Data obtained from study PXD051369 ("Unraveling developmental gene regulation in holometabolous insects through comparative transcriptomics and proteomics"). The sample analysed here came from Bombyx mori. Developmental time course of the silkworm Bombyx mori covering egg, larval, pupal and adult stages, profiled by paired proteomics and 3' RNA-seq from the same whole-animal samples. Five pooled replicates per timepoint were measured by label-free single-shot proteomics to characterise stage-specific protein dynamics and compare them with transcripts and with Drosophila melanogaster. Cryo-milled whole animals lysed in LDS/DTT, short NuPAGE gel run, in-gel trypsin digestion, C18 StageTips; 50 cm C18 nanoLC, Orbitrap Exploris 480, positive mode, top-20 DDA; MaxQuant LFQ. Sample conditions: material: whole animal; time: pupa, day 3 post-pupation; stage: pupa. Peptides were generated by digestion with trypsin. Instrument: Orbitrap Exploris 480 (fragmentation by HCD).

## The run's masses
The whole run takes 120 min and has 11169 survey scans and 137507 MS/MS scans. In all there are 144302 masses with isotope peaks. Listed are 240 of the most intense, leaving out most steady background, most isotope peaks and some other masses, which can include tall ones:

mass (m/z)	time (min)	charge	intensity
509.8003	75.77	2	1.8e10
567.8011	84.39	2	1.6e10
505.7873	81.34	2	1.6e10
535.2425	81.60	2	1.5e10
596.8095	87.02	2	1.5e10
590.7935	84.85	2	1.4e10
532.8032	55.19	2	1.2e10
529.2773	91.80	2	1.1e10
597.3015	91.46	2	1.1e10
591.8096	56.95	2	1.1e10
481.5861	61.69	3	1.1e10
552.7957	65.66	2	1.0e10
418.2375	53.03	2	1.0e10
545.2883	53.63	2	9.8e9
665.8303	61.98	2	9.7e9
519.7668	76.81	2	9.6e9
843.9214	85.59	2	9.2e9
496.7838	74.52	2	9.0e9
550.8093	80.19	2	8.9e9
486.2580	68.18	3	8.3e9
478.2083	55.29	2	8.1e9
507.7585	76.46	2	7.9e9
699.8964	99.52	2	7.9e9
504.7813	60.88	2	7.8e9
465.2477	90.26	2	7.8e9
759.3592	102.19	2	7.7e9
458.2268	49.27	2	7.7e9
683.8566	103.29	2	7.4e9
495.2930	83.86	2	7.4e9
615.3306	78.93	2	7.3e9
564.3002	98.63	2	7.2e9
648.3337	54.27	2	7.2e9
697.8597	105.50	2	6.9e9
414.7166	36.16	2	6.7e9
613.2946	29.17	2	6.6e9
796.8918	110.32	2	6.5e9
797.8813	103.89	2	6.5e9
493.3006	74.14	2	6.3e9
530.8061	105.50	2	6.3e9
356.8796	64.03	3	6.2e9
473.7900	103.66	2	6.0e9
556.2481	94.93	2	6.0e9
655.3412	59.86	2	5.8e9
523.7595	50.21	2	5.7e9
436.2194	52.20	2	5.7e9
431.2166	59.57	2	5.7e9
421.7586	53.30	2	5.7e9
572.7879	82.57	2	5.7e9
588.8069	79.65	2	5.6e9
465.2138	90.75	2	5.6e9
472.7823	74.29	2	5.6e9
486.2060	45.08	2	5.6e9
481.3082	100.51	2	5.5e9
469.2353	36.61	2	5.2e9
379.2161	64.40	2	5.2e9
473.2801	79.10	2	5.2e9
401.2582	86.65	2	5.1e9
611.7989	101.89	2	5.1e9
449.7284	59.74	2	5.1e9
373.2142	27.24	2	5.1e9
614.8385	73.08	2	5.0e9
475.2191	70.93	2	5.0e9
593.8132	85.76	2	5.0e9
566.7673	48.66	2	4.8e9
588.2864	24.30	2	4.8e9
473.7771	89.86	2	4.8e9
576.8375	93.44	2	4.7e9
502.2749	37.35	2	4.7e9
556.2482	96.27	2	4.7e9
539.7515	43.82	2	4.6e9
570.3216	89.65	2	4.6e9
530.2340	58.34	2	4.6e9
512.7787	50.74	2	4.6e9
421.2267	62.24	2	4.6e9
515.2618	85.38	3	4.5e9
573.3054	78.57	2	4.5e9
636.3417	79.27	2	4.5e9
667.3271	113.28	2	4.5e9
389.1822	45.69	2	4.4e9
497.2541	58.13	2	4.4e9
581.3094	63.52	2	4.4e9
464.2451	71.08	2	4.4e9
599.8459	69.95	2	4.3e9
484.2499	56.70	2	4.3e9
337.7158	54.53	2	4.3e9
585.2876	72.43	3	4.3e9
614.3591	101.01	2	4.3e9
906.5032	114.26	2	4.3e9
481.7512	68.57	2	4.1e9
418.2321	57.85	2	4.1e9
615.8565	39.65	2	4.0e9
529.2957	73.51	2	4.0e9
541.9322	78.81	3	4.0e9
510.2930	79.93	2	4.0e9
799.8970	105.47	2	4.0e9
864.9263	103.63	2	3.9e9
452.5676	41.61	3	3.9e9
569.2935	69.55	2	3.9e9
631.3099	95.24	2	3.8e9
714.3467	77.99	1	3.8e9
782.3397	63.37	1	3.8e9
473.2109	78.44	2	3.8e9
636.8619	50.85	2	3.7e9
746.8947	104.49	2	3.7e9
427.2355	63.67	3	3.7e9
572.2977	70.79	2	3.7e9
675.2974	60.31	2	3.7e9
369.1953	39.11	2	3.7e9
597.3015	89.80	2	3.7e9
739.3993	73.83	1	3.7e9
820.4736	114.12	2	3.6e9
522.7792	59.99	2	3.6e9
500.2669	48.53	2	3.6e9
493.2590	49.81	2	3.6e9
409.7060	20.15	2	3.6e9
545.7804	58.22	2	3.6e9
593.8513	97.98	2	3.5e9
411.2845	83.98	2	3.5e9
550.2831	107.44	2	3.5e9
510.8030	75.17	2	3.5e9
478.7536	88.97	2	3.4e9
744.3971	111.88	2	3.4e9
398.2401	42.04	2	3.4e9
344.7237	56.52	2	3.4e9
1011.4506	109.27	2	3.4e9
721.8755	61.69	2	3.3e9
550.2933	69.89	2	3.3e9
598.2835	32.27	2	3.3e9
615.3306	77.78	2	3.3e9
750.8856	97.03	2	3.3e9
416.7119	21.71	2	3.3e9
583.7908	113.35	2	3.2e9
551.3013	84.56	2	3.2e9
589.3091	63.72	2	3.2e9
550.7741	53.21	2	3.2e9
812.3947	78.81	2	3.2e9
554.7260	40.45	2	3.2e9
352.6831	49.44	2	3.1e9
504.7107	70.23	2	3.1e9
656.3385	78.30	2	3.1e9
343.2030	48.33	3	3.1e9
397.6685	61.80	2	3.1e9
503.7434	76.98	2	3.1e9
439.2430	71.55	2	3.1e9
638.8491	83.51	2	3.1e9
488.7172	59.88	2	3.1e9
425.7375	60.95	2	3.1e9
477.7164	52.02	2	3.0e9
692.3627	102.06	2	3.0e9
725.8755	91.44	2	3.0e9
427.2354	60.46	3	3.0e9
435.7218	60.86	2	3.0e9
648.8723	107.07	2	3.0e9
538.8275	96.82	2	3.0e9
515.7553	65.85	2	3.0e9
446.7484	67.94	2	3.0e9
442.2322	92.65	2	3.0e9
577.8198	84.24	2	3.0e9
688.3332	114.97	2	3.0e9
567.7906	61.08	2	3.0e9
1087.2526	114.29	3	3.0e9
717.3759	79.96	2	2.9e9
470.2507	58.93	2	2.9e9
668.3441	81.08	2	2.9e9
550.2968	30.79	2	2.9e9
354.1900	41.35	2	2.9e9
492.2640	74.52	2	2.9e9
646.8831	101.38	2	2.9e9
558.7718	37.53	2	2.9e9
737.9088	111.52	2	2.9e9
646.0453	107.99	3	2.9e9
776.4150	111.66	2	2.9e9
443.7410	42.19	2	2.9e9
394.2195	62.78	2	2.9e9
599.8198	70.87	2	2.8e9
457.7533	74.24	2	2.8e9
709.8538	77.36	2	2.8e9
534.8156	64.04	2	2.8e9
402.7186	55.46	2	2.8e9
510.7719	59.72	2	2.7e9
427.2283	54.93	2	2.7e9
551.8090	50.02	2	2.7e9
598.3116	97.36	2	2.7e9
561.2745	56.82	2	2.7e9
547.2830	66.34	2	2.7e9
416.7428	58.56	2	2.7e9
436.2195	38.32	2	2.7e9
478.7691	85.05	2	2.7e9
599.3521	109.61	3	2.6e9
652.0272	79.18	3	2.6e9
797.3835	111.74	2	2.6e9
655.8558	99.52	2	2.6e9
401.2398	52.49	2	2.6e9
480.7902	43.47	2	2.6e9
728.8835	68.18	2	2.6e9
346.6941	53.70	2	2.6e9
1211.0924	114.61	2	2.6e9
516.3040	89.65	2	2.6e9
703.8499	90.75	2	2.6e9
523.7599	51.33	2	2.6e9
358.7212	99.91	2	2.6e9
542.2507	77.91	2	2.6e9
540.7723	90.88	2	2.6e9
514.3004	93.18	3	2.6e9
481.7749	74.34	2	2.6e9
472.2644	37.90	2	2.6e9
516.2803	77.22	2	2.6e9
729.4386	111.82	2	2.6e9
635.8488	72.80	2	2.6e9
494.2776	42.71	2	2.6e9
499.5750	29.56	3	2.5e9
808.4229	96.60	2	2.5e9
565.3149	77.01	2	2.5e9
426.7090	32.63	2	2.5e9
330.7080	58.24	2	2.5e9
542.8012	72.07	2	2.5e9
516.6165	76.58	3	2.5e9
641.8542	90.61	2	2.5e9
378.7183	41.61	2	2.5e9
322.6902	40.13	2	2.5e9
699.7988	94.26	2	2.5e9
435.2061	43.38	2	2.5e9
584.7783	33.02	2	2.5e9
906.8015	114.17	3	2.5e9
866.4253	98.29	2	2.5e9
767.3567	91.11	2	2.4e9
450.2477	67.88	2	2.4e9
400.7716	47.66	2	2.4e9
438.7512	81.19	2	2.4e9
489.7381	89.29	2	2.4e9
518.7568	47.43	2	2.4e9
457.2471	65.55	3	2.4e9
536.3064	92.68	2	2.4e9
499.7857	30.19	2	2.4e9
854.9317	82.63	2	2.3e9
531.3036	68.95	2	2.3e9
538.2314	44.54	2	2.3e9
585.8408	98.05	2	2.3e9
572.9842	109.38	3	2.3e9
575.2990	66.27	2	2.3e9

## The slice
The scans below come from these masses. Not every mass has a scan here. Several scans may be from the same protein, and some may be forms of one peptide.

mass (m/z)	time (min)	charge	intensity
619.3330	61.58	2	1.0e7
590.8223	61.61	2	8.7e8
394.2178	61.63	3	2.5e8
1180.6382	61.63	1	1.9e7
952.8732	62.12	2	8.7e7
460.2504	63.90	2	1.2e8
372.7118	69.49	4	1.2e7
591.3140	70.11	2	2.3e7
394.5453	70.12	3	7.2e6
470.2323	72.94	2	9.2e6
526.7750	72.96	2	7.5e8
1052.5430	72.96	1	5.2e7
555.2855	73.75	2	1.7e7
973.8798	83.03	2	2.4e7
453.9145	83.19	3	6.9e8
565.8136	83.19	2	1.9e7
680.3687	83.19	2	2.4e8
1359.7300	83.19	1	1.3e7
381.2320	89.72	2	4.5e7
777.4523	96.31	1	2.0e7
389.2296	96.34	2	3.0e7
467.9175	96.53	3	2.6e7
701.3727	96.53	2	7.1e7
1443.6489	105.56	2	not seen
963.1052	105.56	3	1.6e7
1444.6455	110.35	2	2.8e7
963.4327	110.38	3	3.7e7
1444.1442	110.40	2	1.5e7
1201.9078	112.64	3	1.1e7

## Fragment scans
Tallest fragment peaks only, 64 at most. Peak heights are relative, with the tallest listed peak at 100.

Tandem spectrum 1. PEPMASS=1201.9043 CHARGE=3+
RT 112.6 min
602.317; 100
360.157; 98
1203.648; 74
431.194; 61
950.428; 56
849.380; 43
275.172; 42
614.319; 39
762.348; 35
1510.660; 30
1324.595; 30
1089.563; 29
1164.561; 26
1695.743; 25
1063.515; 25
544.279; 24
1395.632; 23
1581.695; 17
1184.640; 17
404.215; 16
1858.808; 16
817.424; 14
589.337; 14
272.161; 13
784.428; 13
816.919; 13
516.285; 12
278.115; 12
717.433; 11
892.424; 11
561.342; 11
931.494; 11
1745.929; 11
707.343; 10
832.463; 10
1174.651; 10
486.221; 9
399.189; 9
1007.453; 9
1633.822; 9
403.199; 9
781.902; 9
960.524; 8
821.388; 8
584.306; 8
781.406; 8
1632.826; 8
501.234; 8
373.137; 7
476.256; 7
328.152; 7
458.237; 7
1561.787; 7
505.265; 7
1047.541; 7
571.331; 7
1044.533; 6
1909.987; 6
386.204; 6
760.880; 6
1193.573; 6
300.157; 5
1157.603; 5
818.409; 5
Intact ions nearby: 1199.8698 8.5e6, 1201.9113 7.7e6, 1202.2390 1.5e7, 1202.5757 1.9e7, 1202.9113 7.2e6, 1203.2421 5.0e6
Ranked matches:
  TGLFGLKN[+0.9840]GAEIPFDALYNADAC[+57.0215]TLTSC[+57.0215]PTEAGK (98%)
Fragment ions: 275.172 [y3+]; 404.215 [y4+]; 505.265 [y5+]; 602.317 [y6+]; 762.348 [y7+]; 849.380 [y8+]; 950.428 [y9+]; 1063.515 [y10+]; 1164.561 [y11+]; 1324.595 [y12+]; 1395.632 [y13+]; 1510.660 [y14+]; 1581.695 [y15+]; 1695.743 [y16+]; 1858.808 [y17+]; 272.161 [b3+]; 476.256 [b5+]; 589.337 [b6+]; 717.433 [b7+]; 832.463 [b8+]; 960.524 [b10+]; 1089.563 [b11+]; 1561.787 [b15+]; 781.406 [b15++]; 1632.826 [b16+]; 816.919 [b16++]; 1745.929 [b17+]; 1047.541 [b20++]; 386.204 [y4-H2O+]; 584.306 [y6-H2O+]; 458.237 [b5-H2O+]; 571.331 [b6-H2O+]; 1184.640 [b12-H2O+]; 561.342 [a6+]; 278.115 [int YN]; 300.157 [int DAL]; 328.152 [int PTE]; 360.157 [int PFD]; 373.137 [int N[+0.9840]GAE]; 399.189 [int PTEA]; 431.194 [int PFDA]; 544.279 [int PFDAL]; 707.343 [int PFDALY]; 781.902 [b15++ M+1]; 817.424 [b16++ M+1]; 1633.822 [b16+ M+1]

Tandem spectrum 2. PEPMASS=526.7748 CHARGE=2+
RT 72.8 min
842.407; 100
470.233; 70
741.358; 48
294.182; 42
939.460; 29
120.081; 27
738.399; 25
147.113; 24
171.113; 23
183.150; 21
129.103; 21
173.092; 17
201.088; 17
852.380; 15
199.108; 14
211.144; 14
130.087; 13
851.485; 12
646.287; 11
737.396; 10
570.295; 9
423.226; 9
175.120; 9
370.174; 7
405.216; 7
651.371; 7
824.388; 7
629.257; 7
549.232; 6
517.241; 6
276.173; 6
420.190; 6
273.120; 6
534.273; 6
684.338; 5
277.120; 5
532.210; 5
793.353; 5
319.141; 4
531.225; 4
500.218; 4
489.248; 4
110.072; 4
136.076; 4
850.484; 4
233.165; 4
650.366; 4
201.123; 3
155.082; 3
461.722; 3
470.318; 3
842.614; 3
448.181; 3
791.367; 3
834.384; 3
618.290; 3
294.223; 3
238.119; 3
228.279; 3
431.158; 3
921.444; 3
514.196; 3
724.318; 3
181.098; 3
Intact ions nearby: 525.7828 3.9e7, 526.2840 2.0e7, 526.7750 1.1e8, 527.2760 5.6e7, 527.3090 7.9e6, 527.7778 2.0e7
Ranked matches:
  LPTGNFEFK (99%)
Fragment ions: 147.113 [y1+]; 294.182 [y2+]; 423.226 [y3+]; 570.295 [y4+]; 684.338 [y5+]; 741.358 [y6+]; 842.407 [y7+]; 939.460 [y8+]; 470.233 [y8++]; 211.144 [b2+]; 129.103 [y1-H2O+]; 130.087 [y1-NH3+]; 276.173 [y2-H2O+]; 405.216 [y3-H2O+]; 824.388 [y7-H2O+]; 921.444 [y8-H2O+]; 461.722 [y8-NH3++]; 183.150 [a2+]; 171.113 [int PT-CO]; 181.098 [int PT-H2O]; 199.108 [int PT]; 273.120 [int TGN]; 277.120 [int FE]; 319.141 [int GNF]; 370.174 [int PTGN]; 420.190 [int TGNF]; 448.181 [int GNFE]; 517.241 [int PTGNF]; 646.287 [int PTGNFE]; 120.081 [imm F]

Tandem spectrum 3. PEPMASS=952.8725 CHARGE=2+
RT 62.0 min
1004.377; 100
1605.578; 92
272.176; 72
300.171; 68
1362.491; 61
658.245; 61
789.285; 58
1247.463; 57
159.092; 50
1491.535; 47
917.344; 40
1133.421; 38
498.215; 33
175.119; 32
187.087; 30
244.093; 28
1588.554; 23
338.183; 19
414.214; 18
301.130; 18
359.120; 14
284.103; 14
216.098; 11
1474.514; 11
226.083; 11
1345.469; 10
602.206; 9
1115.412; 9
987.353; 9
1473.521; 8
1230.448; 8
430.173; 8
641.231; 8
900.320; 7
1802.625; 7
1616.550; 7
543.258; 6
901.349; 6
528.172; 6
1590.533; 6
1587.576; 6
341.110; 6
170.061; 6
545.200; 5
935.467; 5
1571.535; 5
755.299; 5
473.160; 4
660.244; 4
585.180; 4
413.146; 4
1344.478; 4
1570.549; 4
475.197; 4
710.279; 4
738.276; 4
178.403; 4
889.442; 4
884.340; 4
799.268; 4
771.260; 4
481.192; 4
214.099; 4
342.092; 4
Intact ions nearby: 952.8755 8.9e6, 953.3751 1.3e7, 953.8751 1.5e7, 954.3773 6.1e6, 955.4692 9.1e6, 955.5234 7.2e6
Ranked matches:
  LWNEDNESQMC[+57.0215]C[+57.0215]YR (99%)
Fragment ions: 175.119 [y1+]; 338.183 [y2+]; 498.215 [y3+]; 658.245 [y4+]; 789.285 [y5+]; 917.344 [y6+]; 1004.377 [y7+]; 1133.421 [y8+]; 1247.463 [y9+]; 1362.491 [y10+]; 1491.535 [y11+]; 1605.578 [y12+]; 300.171 [b2+]; 414.214 [b3+]; 543.258 [b4+]; 481.192 [y3-NH3+]; 900.320 [y6-NH3+]; 987.353 [y7-NH3+]; 1115.412 [y8-H2O+]; 1230.448 [y9-NH3+]; 1344.478 [y10-H2O+]; 1345.469 [y10-NH3+]; 1473.521 [y11-H2O+]; 1474.514 [y11-NH3+]; 1587.576 [y12-H2O+]; 1588.554 [y12-NH3+]; 755.299 [b6-NH3+]; 884.340 [b7-NH3+]; 272.176 [a2+]; 216.098 [int SQ]; 226.083 [int NE-H2O]; 244.093 [int NE]; 301.130 [int WN]; 341.110 [int NED-H2O]; 359.120 [int NED]; 430.173 [int WNE]; 545.200 [int WNED]; 159.092 [imm W]

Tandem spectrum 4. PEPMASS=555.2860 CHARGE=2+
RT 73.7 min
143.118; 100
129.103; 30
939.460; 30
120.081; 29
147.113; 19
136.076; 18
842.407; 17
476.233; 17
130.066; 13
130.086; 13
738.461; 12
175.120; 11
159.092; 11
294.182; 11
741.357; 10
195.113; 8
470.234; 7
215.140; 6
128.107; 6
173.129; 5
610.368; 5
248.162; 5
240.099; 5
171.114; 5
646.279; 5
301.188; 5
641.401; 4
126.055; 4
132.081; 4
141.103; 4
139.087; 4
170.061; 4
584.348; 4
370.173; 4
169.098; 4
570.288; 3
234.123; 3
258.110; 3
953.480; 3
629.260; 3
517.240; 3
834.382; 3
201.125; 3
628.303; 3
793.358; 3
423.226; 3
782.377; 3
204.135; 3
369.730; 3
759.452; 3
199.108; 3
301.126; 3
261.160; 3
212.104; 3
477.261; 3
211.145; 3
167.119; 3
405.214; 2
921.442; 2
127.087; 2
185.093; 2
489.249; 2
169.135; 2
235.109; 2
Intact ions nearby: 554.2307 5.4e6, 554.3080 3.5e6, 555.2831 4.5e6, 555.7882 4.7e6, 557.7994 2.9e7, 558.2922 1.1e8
Relative to scan 2, this peptide measures about 57.02 Da heavier. The peaks in common include that scan's y1+, y2+, y3+, y6+, y7+, y8+ and y8++.
Ranked matches:
  [+57.0215]-LPTGNFEFK (90%)
Fragment ions: 147.113 [y1+]; 294.182 [y2+]; 423.226 [y3+]; 741.357 [y6+]; 842.407 [y7+]; 939.460 [y8+]; 470.234 [y8++]; 171.114 [b1+]; 129.103 [y1-H2O+]; 130.086 [y1-NH3+]; 405.214 [y3-H2O+]; 921.442 [y8-H2O+]; 143.118 [a1+]; 199.108 [int PT]; 370.173 [int PTGN]; 517.240 [int PTGNF]; 120.081 [imm F]

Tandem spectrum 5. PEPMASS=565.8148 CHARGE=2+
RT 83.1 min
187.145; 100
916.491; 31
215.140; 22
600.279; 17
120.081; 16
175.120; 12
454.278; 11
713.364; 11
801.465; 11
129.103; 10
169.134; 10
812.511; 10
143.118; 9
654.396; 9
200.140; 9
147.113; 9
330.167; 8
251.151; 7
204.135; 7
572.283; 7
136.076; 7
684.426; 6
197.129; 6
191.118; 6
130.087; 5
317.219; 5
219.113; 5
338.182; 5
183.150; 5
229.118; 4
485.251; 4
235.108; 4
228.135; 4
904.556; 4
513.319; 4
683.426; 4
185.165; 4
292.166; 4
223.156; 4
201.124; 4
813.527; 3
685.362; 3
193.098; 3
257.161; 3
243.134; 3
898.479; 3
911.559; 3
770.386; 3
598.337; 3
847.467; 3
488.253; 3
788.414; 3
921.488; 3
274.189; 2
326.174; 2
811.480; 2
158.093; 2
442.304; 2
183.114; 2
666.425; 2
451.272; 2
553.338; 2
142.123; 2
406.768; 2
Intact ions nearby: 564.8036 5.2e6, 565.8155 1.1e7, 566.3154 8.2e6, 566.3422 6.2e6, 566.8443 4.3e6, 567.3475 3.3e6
Ranked matches:
  TLDFSLHIGK (99%)
Fragment ions: 147.113 [y1+]; 204.135 [y2+]; 317.219 [y3+]; 454.278 [y4+]; 654.396 [y6+]; 801.465 [y7+]; 916.491 [y8+]; 215.140 [b2+]; 330.167 [b3+]; 129.103 [y1-H2O+]; 130.087 [y1-NH3+]; 898.479 [y8-H2O+]; 197.129 [b2-H2O+]; 187.145 [a2+]; 183.114 [int SL-H2O]; 201.124 [int SL]; 223.156 [int LH-CO]; 229.118 [int LD]; 235.108 [int FS]; 251.151 [int LH]; 338.182 [int SLH]; 485.251 [int FSLH]; 120.081 [imm F]

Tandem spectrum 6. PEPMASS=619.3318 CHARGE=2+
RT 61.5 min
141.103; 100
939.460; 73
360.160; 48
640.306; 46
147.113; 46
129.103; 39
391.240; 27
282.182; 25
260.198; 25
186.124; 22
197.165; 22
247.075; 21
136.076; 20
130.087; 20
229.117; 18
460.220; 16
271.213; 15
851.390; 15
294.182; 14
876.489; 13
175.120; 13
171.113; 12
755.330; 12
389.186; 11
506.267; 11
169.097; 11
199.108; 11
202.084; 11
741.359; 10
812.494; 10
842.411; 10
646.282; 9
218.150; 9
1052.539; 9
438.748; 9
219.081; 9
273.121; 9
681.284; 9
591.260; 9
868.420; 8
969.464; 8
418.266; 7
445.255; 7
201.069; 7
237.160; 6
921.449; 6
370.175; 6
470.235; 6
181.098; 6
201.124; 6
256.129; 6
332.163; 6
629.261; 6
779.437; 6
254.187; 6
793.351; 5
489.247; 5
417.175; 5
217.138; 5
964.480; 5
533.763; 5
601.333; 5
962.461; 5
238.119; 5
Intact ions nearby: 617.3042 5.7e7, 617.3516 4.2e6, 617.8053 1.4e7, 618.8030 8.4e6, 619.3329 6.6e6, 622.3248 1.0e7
Ranked matches:
  K[+57.0215]LPTGNFEFK (50%)
  [+57.0215]-KLPTGNFEFK (40%)
The peaks do not settle the modification site.
Fragment ions (best match): 147.113 [y1+]; 294.182 [y2+]; 741.359 [y6+]; 842.411 [y7+]; 939.460 [y8+]; 470.235 [y8++]; 1052.539 [y9+]; 129.103 [y1-H2O+]; 130.087 [y1-NH3+]; 921.449 [y8-H2O+]; 282.182 [b2-NH3+]; 271.213 [a2+]; 238.119 [int PTG-H2O]; 256.129 [int PTG]; 273.121 [int TGN]; 370.175 [int PTGN]; 646.282 [int PTGNFE]

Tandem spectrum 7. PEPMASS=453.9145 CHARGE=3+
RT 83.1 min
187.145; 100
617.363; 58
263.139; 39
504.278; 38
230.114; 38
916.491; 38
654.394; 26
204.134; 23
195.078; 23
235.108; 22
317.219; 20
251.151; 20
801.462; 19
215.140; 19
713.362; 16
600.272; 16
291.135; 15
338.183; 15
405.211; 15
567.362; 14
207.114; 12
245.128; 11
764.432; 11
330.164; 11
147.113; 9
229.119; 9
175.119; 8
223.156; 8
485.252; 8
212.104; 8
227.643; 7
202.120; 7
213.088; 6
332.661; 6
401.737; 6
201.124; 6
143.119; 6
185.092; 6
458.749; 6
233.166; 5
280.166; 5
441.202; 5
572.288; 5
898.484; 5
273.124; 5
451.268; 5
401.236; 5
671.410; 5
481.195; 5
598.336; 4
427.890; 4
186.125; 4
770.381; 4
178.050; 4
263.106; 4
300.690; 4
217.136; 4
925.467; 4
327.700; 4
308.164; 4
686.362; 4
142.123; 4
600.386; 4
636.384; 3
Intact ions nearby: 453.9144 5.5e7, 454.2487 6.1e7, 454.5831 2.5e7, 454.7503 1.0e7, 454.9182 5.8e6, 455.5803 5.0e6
Compared with scan 5, this peptide measures about 229.11 Da heavier. The two peak together, so the shorter may have broken off the longer in the ion source. Recurring here: that scan's y1+, y2+, y3+, y6+, y7+ and y8+.
Ranked matches:
  TQTLDFSLHIGK (99%)
Fragment ions: 147.113 [y1+]; 204.134 [y2+]; 317.219 [y3+]; 227.643 [y4++]; 567.362 [y5+]; 654.394 [y6+]; 327.700 [y6++]; 801.462 [y7+]; 401.236 [y7++]; 916.491 [y8+]; 458.749 [y8++]; 230.114 [b2+]; 186.125 [y2-H2O+]; 636.384 [y6-H2O+]; 898.484 [y8-H2O+]; 212.104 [b2-H2O+]; 213.088 [b2-NH3+]; 202.120 [a2+]; 330.164 [int TLD]; 338.183 [int SLH]; 451.268 [int SLHI]; 485.252 [int FSLH]

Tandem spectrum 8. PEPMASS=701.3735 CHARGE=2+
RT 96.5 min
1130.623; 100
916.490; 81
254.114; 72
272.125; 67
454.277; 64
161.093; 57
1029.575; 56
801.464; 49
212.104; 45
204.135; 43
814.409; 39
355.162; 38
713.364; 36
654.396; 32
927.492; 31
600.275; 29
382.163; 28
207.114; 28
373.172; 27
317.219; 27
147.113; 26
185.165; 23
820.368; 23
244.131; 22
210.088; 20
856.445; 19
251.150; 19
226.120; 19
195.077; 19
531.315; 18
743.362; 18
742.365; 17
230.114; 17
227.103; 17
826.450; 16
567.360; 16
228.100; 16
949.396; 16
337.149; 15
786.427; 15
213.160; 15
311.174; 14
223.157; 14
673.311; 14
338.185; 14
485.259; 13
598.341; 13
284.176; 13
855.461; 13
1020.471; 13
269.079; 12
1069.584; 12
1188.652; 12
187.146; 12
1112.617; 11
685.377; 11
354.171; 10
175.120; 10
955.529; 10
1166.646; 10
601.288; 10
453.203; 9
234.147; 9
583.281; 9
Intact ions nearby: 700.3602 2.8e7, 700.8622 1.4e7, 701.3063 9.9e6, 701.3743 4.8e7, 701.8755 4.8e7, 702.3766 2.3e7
Relative to scan 7, this peptide measures about 42.01 Da heavier. The peaks in common include that scan's y1+, y2+, y3+, y5+, y6+, y7+ and y8+. Moved by the same mass: scan 7's b2+ to 272.125.
Ranked matches:
  [+42.0106]-TQTLDFSLHIGK (85%)
Fragment ions: 147.113 [y1+]; 204.135 [y2+]; 317.219 [y3+]; 454.277 [y4+]; 567.360 [y5+]; 654.396 [y6+]; 801.464 [y7+]; 916.490 [y8+]; 1029.575 [y9+]; 1130.623 [y10+]; 272.125 [b2+]; 373.172 [b3+]; 601.288 [b5+]; 1112.617 [y10-H2O+]; 254.114 [b2-H2O+]; 355.162 [b3-H2O+]; 244.131 [a2+]; 212.104 [int QT-H2O]; 223.157 [int LH-CO]; 230.114 [int QT]; 251.150 [int LH]; 338.185 [int SLH]

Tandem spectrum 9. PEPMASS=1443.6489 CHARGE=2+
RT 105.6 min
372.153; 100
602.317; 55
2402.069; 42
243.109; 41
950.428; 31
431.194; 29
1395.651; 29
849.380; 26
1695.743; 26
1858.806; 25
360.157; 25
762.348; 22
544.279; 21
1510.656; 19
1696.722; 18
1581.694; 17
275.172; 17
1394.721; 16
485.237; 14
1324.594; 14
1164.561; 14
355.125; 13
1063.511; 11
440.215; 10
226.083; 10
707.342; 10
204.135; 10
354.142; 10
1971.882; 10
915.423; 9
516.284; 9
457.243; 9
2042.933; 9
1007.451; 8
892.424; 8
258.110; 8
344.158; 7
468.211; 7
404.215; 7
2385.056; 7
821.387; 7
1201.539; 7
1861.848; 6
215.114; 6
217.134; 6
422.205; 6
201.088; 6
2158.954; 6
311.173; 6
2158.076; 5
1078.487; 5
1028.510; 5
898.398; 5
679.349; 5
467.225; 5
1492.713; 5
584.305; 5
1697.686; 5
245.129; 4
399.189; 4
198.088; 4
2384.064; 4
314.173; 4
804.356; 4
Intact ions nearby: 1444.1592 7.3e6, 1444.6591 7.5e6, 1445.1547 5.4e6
Against scan 1, this peptide measures about 717.41 Da lighter. Shared peaks include that scan's y9+, y10+, y11+, y12+, y14+, y15+, y16+ and y17+. Moved by the same mass: scan 1's b10+ to 243.109 (b3+ here), b11+ to 372.153 (b4+ here), b16+ to 915.423 (b9+ here), b17+ to 1028.510 (b10+ here).
Ranked matches:
  NGAEIPFDALYNADAC[+57.0215]TLTSC[+57.0215]PTEAGK (99%)
Fragment ions: 204.135 [y2+]; 275.172 [y3+]; 404.215 [y4+]; 602.317 [y6+]; 762.348 [y7+]; 849.380 [y8+]; 950.428 [y9+]; 1063.511 [y10+]; 1164.561 [y11+]; 1324.594 [y12+]; 1510.656 [y14+]; 1581.694 [y15+]; 1695.743 [y16+]; 1858.806 [y17+]; 1971.882 [y18+]; 2042.933 [y19+]; 2402.069 [y22+]; 1201.539 [y22++]; 243.109 [b3+]; 372.153 [b4+]; 485.237 [b5+]; 915.423 [b9+]; 1028.510 [b10+]; 584.305 [y6-H2O+]; 2384.064 [y22-H2O+]; 2385.056 [y22-NH3+]; 226.083 [b3-NH3+]; 354.142 [b4-H2O+]; 355.125 [b4-NH3+]; 467.225 [b5-H2O+]; 468.211 [b5-NH3+]; 898.398 [b9-NH3+]; 215.114 [a3+]; 344.158 [a4+]; 457.243 [a5+]; 201.088 [int AE]; 217.134 [int PF-CO]; 245.129 [int PF]; 258.110 [int GAE]; 314.173 [int AEI]; 360.157 [int PFD]; 399.189 [int PTEA]; 431.194 [int PFDA]; 544.279 [int PFDAL]; 707.342 [int PFDALY]

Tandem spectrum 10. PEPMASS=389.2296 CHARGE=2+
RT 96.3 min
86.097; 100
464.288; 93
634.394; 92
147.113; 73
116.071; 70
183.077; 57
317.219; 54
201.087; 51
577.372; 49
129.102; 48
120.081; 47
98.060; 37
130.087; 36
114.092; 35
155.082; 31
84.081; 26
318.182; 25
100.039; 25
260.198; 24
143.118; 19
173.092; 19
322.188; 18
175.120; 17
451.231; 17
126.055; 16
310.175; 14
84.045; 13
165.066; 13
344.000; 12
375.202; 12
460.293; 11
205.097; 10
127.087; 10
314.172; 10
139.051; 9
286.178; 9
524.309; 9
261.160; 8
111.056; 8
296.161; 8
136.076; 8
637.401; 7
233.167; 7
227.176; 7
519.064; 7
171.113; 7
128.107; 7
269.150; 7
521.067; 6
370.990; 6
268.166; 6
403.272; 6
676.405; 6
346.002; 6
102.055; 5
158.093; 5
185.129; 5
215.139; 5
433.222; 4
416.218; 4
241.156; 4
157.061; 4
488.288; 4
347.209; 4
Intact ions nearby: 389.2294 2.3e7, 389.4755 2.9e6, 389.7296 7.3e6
Ranked matches:
  [+42.0106]-TGLFGLK (85%)
Fragment ions: 147.113 [y1+]; 260.198 [y2+]; 317.219 [y3+]; 464.288 [y4+]; 577.372 [y5+]; 634.394 [y6+]; 201.087 [b2+]; 314.172 [b3+]; 129.102 [y1-H2O+]; 130.087 [y1-NH3+]; 183.077 [b2-H2O+]; 296.161 [b3-H2O+]; 116.071 [a1+]; 173.092 [a2+]; 286.178 [a3+]; 143.118 [int GL-CO]; 171.113 [int GL]; 205.097 [int FG]; 233.167 [int LF-CO]; 261.160 [int LF]; 318.182 [int GLF]; 375.202 [int GLFG]; 84.081 [imm K-NH3]; 86.097 [imm L/I]; 120.081 [imm F]

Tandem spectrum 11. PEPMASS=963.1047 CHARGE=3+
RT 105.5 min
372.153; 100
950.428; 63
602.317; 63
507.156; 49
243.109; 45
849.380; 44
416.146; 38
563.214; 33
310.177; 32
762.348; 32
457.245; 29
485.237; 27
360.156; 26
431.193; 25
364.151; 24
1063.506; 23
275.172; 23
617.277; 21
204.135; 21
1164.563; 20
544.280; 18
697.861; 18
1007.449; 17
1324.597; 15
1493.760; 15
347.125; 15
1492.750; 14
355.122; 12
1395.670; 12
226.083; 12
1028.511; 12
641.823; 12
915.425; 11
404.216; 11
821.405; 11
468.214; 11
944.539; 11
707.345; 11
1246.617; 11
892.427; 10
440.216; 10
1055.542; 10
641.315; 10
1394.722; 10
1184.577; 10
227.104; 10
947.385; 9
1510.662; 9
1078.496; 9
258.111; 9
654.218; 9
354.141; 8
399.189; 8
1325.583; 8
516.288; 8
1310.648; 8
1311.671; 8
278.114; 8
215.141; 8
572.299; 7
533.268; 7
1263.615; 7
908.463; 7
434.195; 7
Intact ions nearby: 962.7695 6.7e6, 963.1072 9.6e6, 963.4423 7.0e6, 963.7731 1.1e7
Ranked matches:
  NGAEIPFDALYNADAC[+57.0215]TLTSC[+57.0215]PTEAGK as its M+1 isotope (98%)
Fragment ions: 204.135 [y2+]; 275.172 [y3+]; 404.216 [y4+]; 602.317 [y6+]; 762.348 [y7+]; 849.380 [y8+]; 950.428 [y9+]; 1063.506 [y10+]; 1164.563 [y11+]; 1324.597 [y12+]; 1510.662 [y14+]; 243.109 [b3+]; 372.153 [b4+]; 485.237 [b5+]; 915.425 [b9+]; 1028.511 [b10+]; 226.083 [b3-NH3+]; 354.141 [b4-H2O+]; 355.122 [b4-NH3+]; 468.214 [b5-NH3+]; 457.245 [a5+]; 215.141 [int TL]; 258.111 [int GAE]; 278.114 [int YN]; 360.156 [int PFD]; 399.189 [int PTEA]; 431.193 [int PFDA]; 544.280 [int PFDAL]; 707.345 [int PFDALY]

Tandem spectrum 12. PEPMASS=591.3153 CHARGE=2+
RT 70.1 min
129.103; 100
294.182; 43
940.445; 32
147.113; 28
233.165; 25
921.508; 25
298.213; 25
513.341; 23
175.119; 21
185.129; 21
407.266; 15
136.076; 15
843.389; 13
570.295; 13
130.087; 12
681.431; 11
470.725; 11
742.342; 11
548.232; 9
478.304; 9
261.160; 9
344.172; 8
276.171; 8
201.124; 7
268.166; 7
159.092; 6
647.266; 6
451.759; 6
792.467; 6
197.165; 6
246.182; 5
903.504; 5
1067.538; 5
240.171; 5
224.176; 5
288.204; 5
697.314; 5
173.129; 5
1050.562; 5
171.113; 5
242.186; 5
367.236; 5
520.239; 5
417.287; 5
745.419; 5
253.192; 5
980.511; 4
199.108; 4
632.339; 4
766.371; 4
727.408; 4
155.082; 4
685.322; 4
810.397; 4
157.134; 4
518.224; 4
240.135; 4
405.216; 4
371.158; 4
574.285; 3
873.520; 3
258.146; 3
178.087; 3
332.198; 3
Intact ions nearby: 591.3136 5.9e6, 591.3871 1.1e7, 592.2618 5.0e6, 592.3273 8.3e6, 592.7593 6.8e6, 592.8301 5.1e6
Relative to scan 2, the neutral mass is about 129.08 Da heavier. Shared peaks include that scan's y1+, y2+ and y4+.
Ranked matches:
  KLPTGN[+0.9840]FEFK (99%)
Fragment ions: 147.113 [y1+]; 294.182 [y2+]; 570.295 [y4+]; 685.322 [y5+]; 742.342 [y6+]; 843.389 [y7+]; 940.445 [y8+]; 470.725 [y8++]; 242.186 [b2+]; 129.103 [y1-H2O+]; 130.087 [y1-NH3+]; 276.171 [y2-H2O+]; 405.216 [y3-H2O+]; 224.176 [b2-H2O+]; 371.158 [int PTGN[+0.9840]]; 518.224 [int PTGN[+0.9840]F]; 647.266 [int PTGN[+0.9840]FE]

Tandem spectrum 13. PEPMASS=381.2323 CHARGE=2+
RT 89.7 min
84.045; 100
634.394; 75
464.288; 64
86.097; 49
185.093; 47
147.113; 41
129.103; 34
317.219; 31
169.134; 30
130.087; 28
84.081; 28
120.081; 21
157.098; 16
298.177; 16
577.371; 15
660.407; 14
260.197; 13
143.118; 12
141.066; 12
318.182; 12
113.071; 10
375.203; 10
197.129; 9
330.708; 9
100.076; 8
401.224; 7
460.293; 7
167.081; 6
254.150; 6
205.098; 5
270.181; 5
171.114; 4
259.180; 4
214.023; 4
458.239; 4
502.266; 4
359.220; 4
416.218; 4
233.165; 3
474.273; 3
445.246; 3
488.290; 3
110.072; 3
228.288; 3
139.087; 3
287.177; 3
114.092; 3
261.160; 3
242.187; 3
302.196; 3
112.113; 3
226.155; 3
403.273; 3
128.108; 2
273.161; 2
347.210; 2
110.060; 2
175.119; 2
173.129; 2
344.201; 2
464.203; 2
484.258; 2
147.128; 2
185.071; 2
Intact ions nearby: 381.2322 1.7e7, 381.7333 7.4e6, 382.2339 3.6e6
Compared with scan 10, this peptide measures about 15.99 Da lighter. Shared peaks include scan 10's y1+, y2+, y3+, y4+, y5+ and y6+. Moved by the same mass: scan 10's b2+ to 185.093, b3+ to 298.177.
Ranked matches:
  [+26.0157]-TGLFGLK (80%)
Fragment ions: 147.113 [y1+]; 260.197 [y2+]; 317.219 [y3+]; 464.288 [y4+]; 577.371 [y5+]; 634.394 [y6+]; 185.093 [b2+]; 298.177 [b3+]; 445.246 [b4+]; 502.266 [b5+]; 129.103 [y1-H2O+]; 130.087 [y1-NH3+]; 242.187 [y2-H2O+]; 167.081 [b2-H2O+]; 484.258 [b5-H2O+]; 100.076 [a1+]; 157.098 [a2+]; 270.181 [a3+]; 474.273 [a5+]; 143.118 [int GL-CO]; 171.114 [int GL]; 205.098 [int FG]; 233.165 [int LF-CO]; 261.160 [int LF]; 318.182 [int GLF]; 375.203 [int GLFG]; 84.081 [imm K-NH3]; 86.097 [imm L/I]; 120.081 [imm F]

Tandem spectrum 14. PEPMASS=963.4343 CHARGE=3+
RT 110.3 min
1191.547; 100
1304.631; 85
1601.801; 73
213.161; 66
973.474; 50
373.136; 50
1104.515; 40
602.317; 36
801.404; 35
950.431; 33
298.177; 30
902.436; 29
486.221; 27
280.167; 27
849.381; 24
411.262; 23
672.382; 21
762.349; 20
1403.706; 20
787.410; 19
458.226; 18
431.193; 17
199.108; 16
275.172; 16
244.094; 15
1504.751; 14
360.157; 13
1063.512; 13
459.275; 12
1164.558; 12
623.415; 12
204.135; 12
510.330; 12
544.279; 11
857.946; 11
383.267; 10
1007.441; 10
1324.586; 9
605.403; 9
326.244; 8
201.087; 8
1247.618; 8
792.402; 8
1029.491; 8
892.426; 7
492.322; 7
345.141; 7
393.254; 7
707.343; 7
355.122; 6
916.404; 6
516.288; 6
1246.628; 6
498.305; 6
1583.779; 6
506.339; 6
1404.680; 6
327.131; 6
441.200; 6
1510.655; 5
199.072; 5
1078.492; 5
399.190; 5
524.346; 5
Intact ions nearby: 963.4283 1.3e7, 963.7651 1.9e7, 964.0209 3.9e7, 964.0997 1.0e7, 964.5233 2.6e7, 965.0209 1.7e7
Ranked matches:
  N[+0.9840]GAEIPFDALYNADAC[+57.0215]TLTSC[+57.0215]PTEAGK as its M+1 isotope (90%)
Fragment ions: 204.135 [y2+]; 275.172 [y3+]; 602.317 [y6+]; 762.349 [y7+]; 849.381 [y8+]; 950.431 [y9+]; 1063.512 [y10+]; 1164.558 [y11+]; 1324.586 [y12+]; 1510.655 [y14+]; 244.094 [b3+]; 373.136 [b4+]; 486.221 [b5+]; 916.404 [b9+]; 1029.491 [b10+]; 355.122 [b4-H2O+]; 345.141 [a4+]; 458.226 [a5+]; 360.157 [int PFD]; 399.190 [int PTEA]; 431.193 [int PFDA]; 544.279 [int PFDAL]; 707.343 [int PFDALY]

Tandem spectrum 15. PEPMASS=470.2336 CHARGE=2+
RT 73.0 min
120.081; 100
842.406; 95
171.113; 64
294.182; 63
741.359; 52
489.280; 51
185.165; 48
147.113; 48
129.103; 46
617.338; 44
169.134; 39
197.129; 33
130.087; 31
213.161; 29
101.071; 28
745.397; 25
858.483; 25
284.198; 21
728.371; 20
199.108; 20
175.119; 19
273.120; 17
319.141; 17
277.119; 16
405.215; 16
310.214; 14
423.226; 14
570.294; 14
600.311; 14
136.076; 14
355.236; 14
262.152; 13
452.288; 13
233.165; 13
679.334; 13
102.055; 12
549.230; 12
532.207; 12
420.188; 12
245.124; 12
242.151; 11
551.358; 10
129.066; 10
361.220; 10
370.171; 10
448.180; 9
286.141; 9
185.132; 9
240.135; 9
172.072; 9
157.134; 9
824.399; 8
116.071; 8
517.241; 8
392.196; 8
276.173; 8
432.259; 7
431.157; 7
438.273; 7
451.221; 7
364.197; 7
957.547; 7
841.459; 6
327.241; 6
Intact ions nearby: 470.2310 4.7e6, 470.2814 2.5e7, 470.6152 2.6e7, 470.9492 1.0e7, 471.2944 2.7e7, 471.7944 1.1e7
Relative to scan 2, the neutral mass is about 113.08 Da lighter. The two peak together, so the shorter may have broken off the longer in the ion source. Shared peaks include that scan's y1+, y2+, y3+, y4+, y6+ and y7+.
Ranked matches:
  PTGNFEFK (99%)
Fragment ions: 147.113 [y1+]; 294.182 [y2+]; 423.226 [y3+]; 570.294 [y4+]; 741.359 [y6+]; 842.406 [y7+]; 199.108 [b2+]; 370.171 [b4+]; 517.241 [b5+]; 129.103 [y1-H2O+]; 130.087 [y1-NH3+]; 276.173 [y2-H2O+]; 405.215 [y3-H2O+]; 824.399 [y7-H2O+]; 171.113 [a2+]; 273.120 [int TGN]; 319.141 [int GNF]; 420.188 [int TGNF]; 448.180 [int GNFE]; 102.055 [imm E]; 120.081 [imm F]

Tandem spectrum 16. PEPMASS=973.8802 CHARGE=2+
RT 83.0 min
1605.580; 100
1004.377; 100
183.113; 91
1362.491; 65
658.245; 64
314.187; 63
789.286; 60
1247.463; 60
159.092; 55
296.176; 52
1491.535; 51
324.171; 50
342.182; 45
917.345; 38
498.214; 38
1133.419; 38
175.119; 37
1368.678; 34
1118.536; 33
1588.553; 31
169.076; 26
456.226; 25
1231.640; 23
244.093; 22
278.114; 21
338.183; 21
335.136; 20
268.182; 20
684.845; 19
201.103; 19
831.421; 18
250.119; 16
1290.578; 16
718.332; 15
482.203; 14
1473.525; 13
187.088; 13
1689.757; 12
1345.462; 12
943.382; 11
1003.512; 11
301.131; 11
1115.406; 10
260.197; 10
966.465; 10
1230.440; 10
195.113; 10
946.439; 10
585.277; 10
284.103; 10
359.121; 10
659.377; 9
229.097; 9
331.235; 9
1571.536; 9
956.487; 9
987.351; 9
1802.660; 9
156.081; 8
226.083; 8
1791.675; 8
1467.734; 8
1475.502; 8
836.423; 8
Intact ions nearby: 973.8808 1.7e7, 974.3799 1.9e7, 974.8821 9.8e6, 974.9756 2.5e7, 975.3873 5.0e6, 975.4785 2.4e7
Against scan 3, the neutral mass is about 42.02 Da heavier. Recurring here: that scan's y5+, y6+, y7+, y8+, y9+, y10+, y11+ and y12+. Moved by the same mass: that scan's b2+ to 342.182, b3+ to 456.226.
Ranked matches:
  [+42.0106]-LWNEDNESQMC[+57.0215]C[+57.0215]YR (75%)
Fragment ions: 175.119 [y1+]; 338.183 [y2+]; 498.214 [y3+]; 658.245 [y4+]; 789.286 [y5+]; 917.345 [y6+]; 1004.377 [y7+]; 1133.419 [y8+]; 1247.463 [y9+]; 1362.491 [y10+]; 1491.535 [y11+]; 1605.580 [y12+]; 342.182 [b2+]; 456.226 [b3+]; 943.382 [b7+]; 987.351 [y7-NH3+]; 1115.406 [y8-H2O+]; 1230.440 [y9-NH3+]; 1345.462 [y10-NH3+]; 1473.525 [y11-H2O+]; 1588.553 [y12-NH3+]; 324.171 [b2-H2O+]; 314.187 [a2+]; 226.083 [int NE-H2O]; 244.093 [int NE]; 301.131 [int WN]; 359.121 [int NED]; 159.092 [imm W]

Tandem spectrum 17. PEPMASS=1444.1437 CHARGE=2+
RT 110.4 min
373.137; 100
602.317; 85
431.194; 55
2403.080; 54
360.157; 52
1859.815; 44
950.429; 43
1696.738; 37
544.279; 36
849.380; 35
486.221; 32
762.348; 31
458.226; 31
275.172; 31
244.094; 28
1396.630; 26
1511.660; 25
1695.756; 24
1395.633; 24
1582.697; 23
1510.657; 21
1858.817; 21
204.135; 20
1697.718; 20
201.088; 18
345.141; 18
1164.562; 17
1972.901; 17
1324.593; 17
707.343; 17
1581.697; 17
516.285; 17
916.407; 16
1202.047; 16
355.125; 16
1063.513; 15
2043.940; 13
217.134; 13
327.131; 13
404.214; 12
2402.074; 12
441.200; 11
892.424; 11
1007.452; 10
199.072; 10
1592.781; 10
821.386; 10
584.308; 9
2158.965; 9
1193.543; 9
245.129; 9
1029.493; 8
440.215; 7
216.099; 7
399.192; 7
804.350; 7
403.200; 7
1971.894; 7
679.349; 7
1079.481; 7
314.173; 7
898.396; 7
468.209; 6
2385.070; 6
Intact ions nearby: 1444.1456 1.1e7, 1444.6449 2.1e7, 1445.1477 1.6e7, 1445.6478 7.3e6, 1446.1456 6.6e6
Against scan 9, the neutral mass is about 0.99 Da heavier. Shared peaks include scan 9's y10+, y11+, y12+, y14+, y15+, y17+, y18+ and y22+. Shifted by that mass: scan 9's b3+ to 244.094, b4+ to 373.137, b5+ to 486.221, b9+ to 916.407, b10+ to 1029.493.
Ranked matches:
  N[+0.9840]GAEIPFDALYNADAC[+57.0215]TLTSC[+57.0215]PTEAGK (95%)
Fragment ions: 204.135 [y2+]; 275.172 [y3+]; 404.214 [y4+]; 602.317 [y6+]; 762.348 [y7+]; 849.380 [y8+]; 950.429 [y9+]; 1063.513 [y10+]; 1164.562 [y11+]; 1324.593 [y12+]; 1395.633 [y13+]; 1510.657 [y14+]; 1581.697 [y15+]; 1858.817 [y17+]; 1971.894 [y18+]; 1079.481 [y20++]; 2402.074 [y22+]; 244.094 [b3+]; 373.137 [b4+]; 486.221 [b5+]; 916.407 [b9+]; 1029.493 [b10+]; 584.308 [y6-H2O+]; 355.125 [b4-H2O+]; 468.209 [b5-H2O+]; 898.396 [b9-H2O+]; 216.099 [a3+]; 345.141 [a4+]; 458.226 [a5+]; 201.088 [int AE]; 217.134 [int PF-CO]; 245.129 [int PF]; 314.173 [int AEI]; 360.157 [int PFD]; 399.192 [int PTEA]; 431.194 [int PFDA]; 544.279 [int PFDAL]; 707.343 [int PFDALY]; 1396.630 [y13+ M+1]; 1511.660 [y14+ M+1]; 1582.697 [y15+ M+1]; 1859.815 [y17+ M+1]

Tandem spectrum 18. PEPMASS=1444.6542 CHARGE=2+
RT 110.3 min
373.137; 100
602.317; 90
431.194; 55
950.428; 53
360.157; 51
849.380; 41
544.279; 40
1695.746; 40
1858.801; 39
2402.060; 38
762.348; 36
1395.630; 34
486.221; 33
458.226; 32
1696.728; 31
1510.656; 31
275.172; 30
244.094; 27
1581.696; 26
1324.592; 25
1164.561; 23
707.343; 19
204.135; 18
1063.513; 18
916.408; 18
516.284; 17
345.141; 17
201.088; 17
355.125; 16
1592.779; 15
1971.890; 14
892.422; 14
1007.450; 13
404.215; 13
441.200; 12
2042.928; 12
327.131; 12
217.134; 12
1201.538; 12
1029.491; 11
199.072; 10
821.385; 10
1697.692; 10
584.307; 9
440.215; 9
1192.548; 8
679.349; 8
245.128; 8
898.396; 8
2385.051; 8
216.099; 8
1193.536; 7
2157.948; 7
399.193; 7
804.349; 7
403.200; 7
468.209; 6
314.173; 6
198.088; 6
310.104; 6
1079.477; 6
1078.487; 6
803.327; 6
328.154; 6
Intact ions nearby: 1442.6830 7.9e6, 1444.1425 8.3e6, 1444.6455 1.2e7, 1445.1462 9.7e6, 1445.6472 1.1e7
Ranked matches:
  N[+0.9840]GAEIPFDALYNADAC[+57.0215]TLTSC[+57.0215]PTEAGK as its M+1 isotope (90%)
Fragment ions: 204.135 [y2+]; 275.172 [y3+]; 404.215 [y4+]; 602.317 [y6+]; 762.348 [y7+]; 849.380 [y8+]; 950.428 [y9+]; 1063.513 [y10+]; 1164.561 [y11+]; 1324.592 [y12+]; 1395.630 [y13+]; 1510.656 [y14+]; 1581.696 [y15+]; 1695.746 [y16+]; 1858.801 [y17+]; 1971.890 [y18+]; 2042.928 [y19+]; 2157.948 [y20+]; 1079.477 [y20++]; 2402.060 [y22+]; 1201.538 [y22++]; 244.094 [b3+]; 373.137 [b4+]; 486.221 [b5+]; 916.408 [b9+]; 1029.491 [b10+]; 1192.548 [b11+]; 584.307 [y6-H2O+]; 2385.051 [y22-NH3+]; 355.125 [b4-H2O+]; 468.209 [b5-H2O+]; 898.396 [b9-H2O+]; 216.099 [a3+]; 345.141 [a4+]; 458.226 [a5+]; 201.088 [int AE]; 217.134 [int PF-CO]; 245.128 [int PF]; 314.173 [int AEI]; 328.154 [int PTE]; 360.157 [int PFD]; 431.194 [int PFDA]; 544.279 [int PFDAL]; 707.343 [int PFDALY]

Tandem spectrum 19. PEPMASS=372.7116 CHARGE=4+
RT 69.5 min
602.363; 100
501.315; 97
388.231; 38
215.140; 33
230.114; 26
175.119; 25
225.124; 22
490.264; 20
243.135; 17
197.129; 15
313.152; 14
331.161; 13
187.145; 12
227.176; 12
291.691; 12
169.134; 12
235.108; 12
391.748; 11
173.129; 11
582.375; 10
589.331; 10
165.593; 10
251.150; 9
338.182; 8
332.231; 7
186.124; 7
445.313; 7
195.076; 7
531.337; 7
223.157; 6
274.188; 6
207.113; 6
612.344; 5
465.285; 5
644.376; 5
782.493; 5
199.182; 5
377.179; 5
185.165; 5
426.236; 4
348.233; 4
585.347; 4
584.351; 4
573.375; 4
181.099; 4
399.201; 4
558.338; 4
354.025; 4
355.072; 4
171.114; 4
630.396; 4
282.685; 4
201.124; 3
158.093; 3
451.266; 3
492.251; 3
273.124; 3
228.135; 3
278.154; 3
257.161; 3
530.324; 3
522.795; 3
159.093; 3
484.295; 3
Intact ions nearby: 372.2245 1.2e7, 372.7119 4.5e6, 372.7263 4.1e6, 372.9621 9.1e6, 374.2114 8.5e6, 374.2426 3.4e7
Compared with scan 7, the neutral mass is about 128.10 Da heavier. The peaks in common include scan 7's b2+. Moved by the same mass, divided by the ion's charge: that scan's y2+ to 332.231 (y3+ here), y3+ to 445.313 (y4+ here), y4++ to 291.691 (y5++ here), y6+ to 782.493 (y7+ here), y6++ to 391.748 (y7++ here).
Ranked matches:
  TQTLDFSLHIGKK (99%)
Fragment ions: 332.231 [y3+]; 445.313 [y4+]; 223.157 [y4++]; 582.375 [y5+]; 291.691 [y5++]; 348.233 [y6++]; 782.493 [y7+]; 391.748 [y7++]; 465.285 [y8++]; 522.795 [y9++]; 230.114 [b2+]; 331.161 [b3+]; 313.152 [b3-H2O+]; 426.236 [b4-H2O+]

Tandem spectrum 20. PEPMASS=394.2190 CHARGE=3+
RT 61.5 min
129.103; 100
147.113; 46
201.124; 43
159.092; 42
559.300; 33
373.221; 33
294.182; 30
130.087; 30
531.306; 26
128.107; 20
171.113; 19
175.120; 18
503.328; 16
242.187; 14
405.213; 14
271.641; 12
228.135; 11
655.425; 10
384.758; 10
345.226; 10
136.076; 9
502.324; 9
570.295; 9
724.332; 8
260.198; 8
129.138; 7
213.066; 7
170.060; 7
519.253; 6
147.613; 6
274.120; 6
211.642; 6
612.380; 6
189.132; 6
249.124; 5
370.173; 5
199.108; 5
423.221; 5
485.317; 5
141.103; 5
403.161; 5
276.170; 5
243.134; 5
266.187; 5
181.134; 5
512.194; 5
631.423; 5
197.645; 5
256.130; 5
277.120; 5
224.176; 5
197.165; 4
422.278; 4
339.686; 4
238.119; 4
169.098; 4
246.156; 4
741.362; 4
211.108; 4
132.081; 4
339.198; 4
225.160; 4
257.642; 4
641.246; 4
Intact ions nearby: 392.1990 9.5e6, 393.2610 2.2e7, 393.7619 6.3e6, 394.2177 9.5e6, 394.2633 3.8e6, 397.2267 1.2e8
Compared with scan 12, this peptide measures about 0.98 Da lighter. Recurring here: that scan's b2+, y1+, y2+ and y4+. Shifted by that mass: that scan's y6+ to 741.362.
Ranked matches:
  KLPTGNFEFK (99%)
Fragment ions: 147.113 [y1+]; 294.182 [y2+]; 423.221 [y3+]; 570.295 [y4+]; 741.362 [y6+]; 242.187 [b2+]; 129.103 [y1-H2O+]; 130.087 [y1-NH3+]; 276.170 [y2-H2O+]; 405.213 [y3-H2O+]; 724.332 [y6-NH3+]; 224.176 [b2-H2O+]; 225.160 [b2-NH3+]; 422.278 [b4-H2O+]; 211.642 [b4-H2O++]; 238.119 [int PTG-H2O]; 256.130 [int PTG]; 370.173 [int PTGN]

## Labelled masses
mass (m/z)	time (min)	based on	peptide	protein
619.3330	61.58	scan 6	K[+57.0215]LPTGNFEFK (site uncertain)	NPC2a
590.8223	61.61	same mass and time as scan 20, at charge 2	KLPTGNFEFK	NPC2a
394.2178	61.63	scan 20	KLPTGNFEFK	NPC2a
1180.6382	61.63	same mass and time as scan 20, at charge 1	KLPTGNFEFK	NPC2a
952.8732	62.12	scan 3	LWNEDNESQMC[+57.0215]C[+57.0215]YR	NPC2a
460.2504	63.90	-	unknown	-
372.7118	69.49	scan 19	TQTLDFSLHIGKK	NPC2a
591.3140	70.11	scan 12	KLPTGN[+0.9840]FEFK	NPC2a
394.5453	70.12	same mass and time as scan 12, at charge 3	KLPTGN[+0.9840]FEFK	NPC2a
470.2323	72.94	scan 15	PTGNFEFK	NPC2a
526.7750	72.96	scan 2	LPTGNFEFK	NPC2a
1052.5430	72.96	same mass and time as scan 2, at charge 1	LPTGNFEFK	NPC2a
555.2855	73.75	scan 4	[+57.0215]-LPTGNFEFK	NPC2a
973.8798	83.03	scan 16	[+42.0106]-LWNEDNESQMC[+57.0215]C[+57.0215]YR (uncertain)	NPC2a, if the peptide is right
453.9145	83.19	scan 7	TQTLDFSLHIGK	NPC2a
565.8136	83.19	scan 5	TLDFSLHIGK	NPC2a
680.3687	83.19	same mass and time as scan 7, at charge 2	TQTLDFSLHIGK	NPC2a
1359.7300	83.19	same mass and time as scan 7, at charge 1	TQTLDFSLHIGK	NPC2a
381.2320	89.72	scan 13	[+26.0157]-TGLFGLK (uncertain)	NPC2a, if the peptide is right
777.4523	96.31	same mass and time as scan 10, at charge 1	[+42.0106]-TGLFGLK	NPC2a
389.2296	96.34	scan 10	[+42.0106]-TGLFGLK	NPC2a
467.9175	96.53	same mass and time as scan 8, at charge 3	[+42.0106]-TQTLDFSLHIGK	NPC2a
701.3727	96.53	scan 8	[+42.0106]-TQTLDFSLHIGK	NPC2a
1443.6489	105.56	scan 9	NGAEIPFDALYNADAC[+57.0215]TLTSC[+57.0215]PTEAGK	NPC2a
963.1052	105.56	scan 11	NGAEIPFDALYNADAC[+57.0215]TLTSC[+57.0215]PTEAGK as its M+1 isotope	NPC2a
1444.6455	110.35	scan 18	N[+0.9840]GAEIPFDALYNADAC[+57.0215]TLTSC[+57.0215]PTEAGK as its M+1 isotope	NPC2a
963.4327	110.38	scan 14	N[+0.9840]GAEIPFDALYNADAC[+57.0215]TLTSC[+57.0215]PTEAGK as its M+1 isotope	NPC2a
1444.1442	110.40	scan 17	N[+0.9840]GAEIPFDALYNADAC[+57.0215]TLTSC[+57.0215]PTEAGK	NPC2a
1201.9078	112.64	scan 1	TGLFGLKN[+0.9840]GAEIPFDALYNADAC[+57.0215]TLTSC[+57.0215]PTEAGK	NPC2a

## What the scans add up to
- Scans 1, 2, 3, 4, 5, 6, 7, 8, 9, 10, 11, 12, 14, 15, 17, 18, 19 and 20: 10 peptides of Niemann-Pick disease type-C2 like protein (NPC2a, Q69FX2). These scans cover residues 77-132 and 135-148 of its 154 residues. Scans 13 and 16 may belong here too.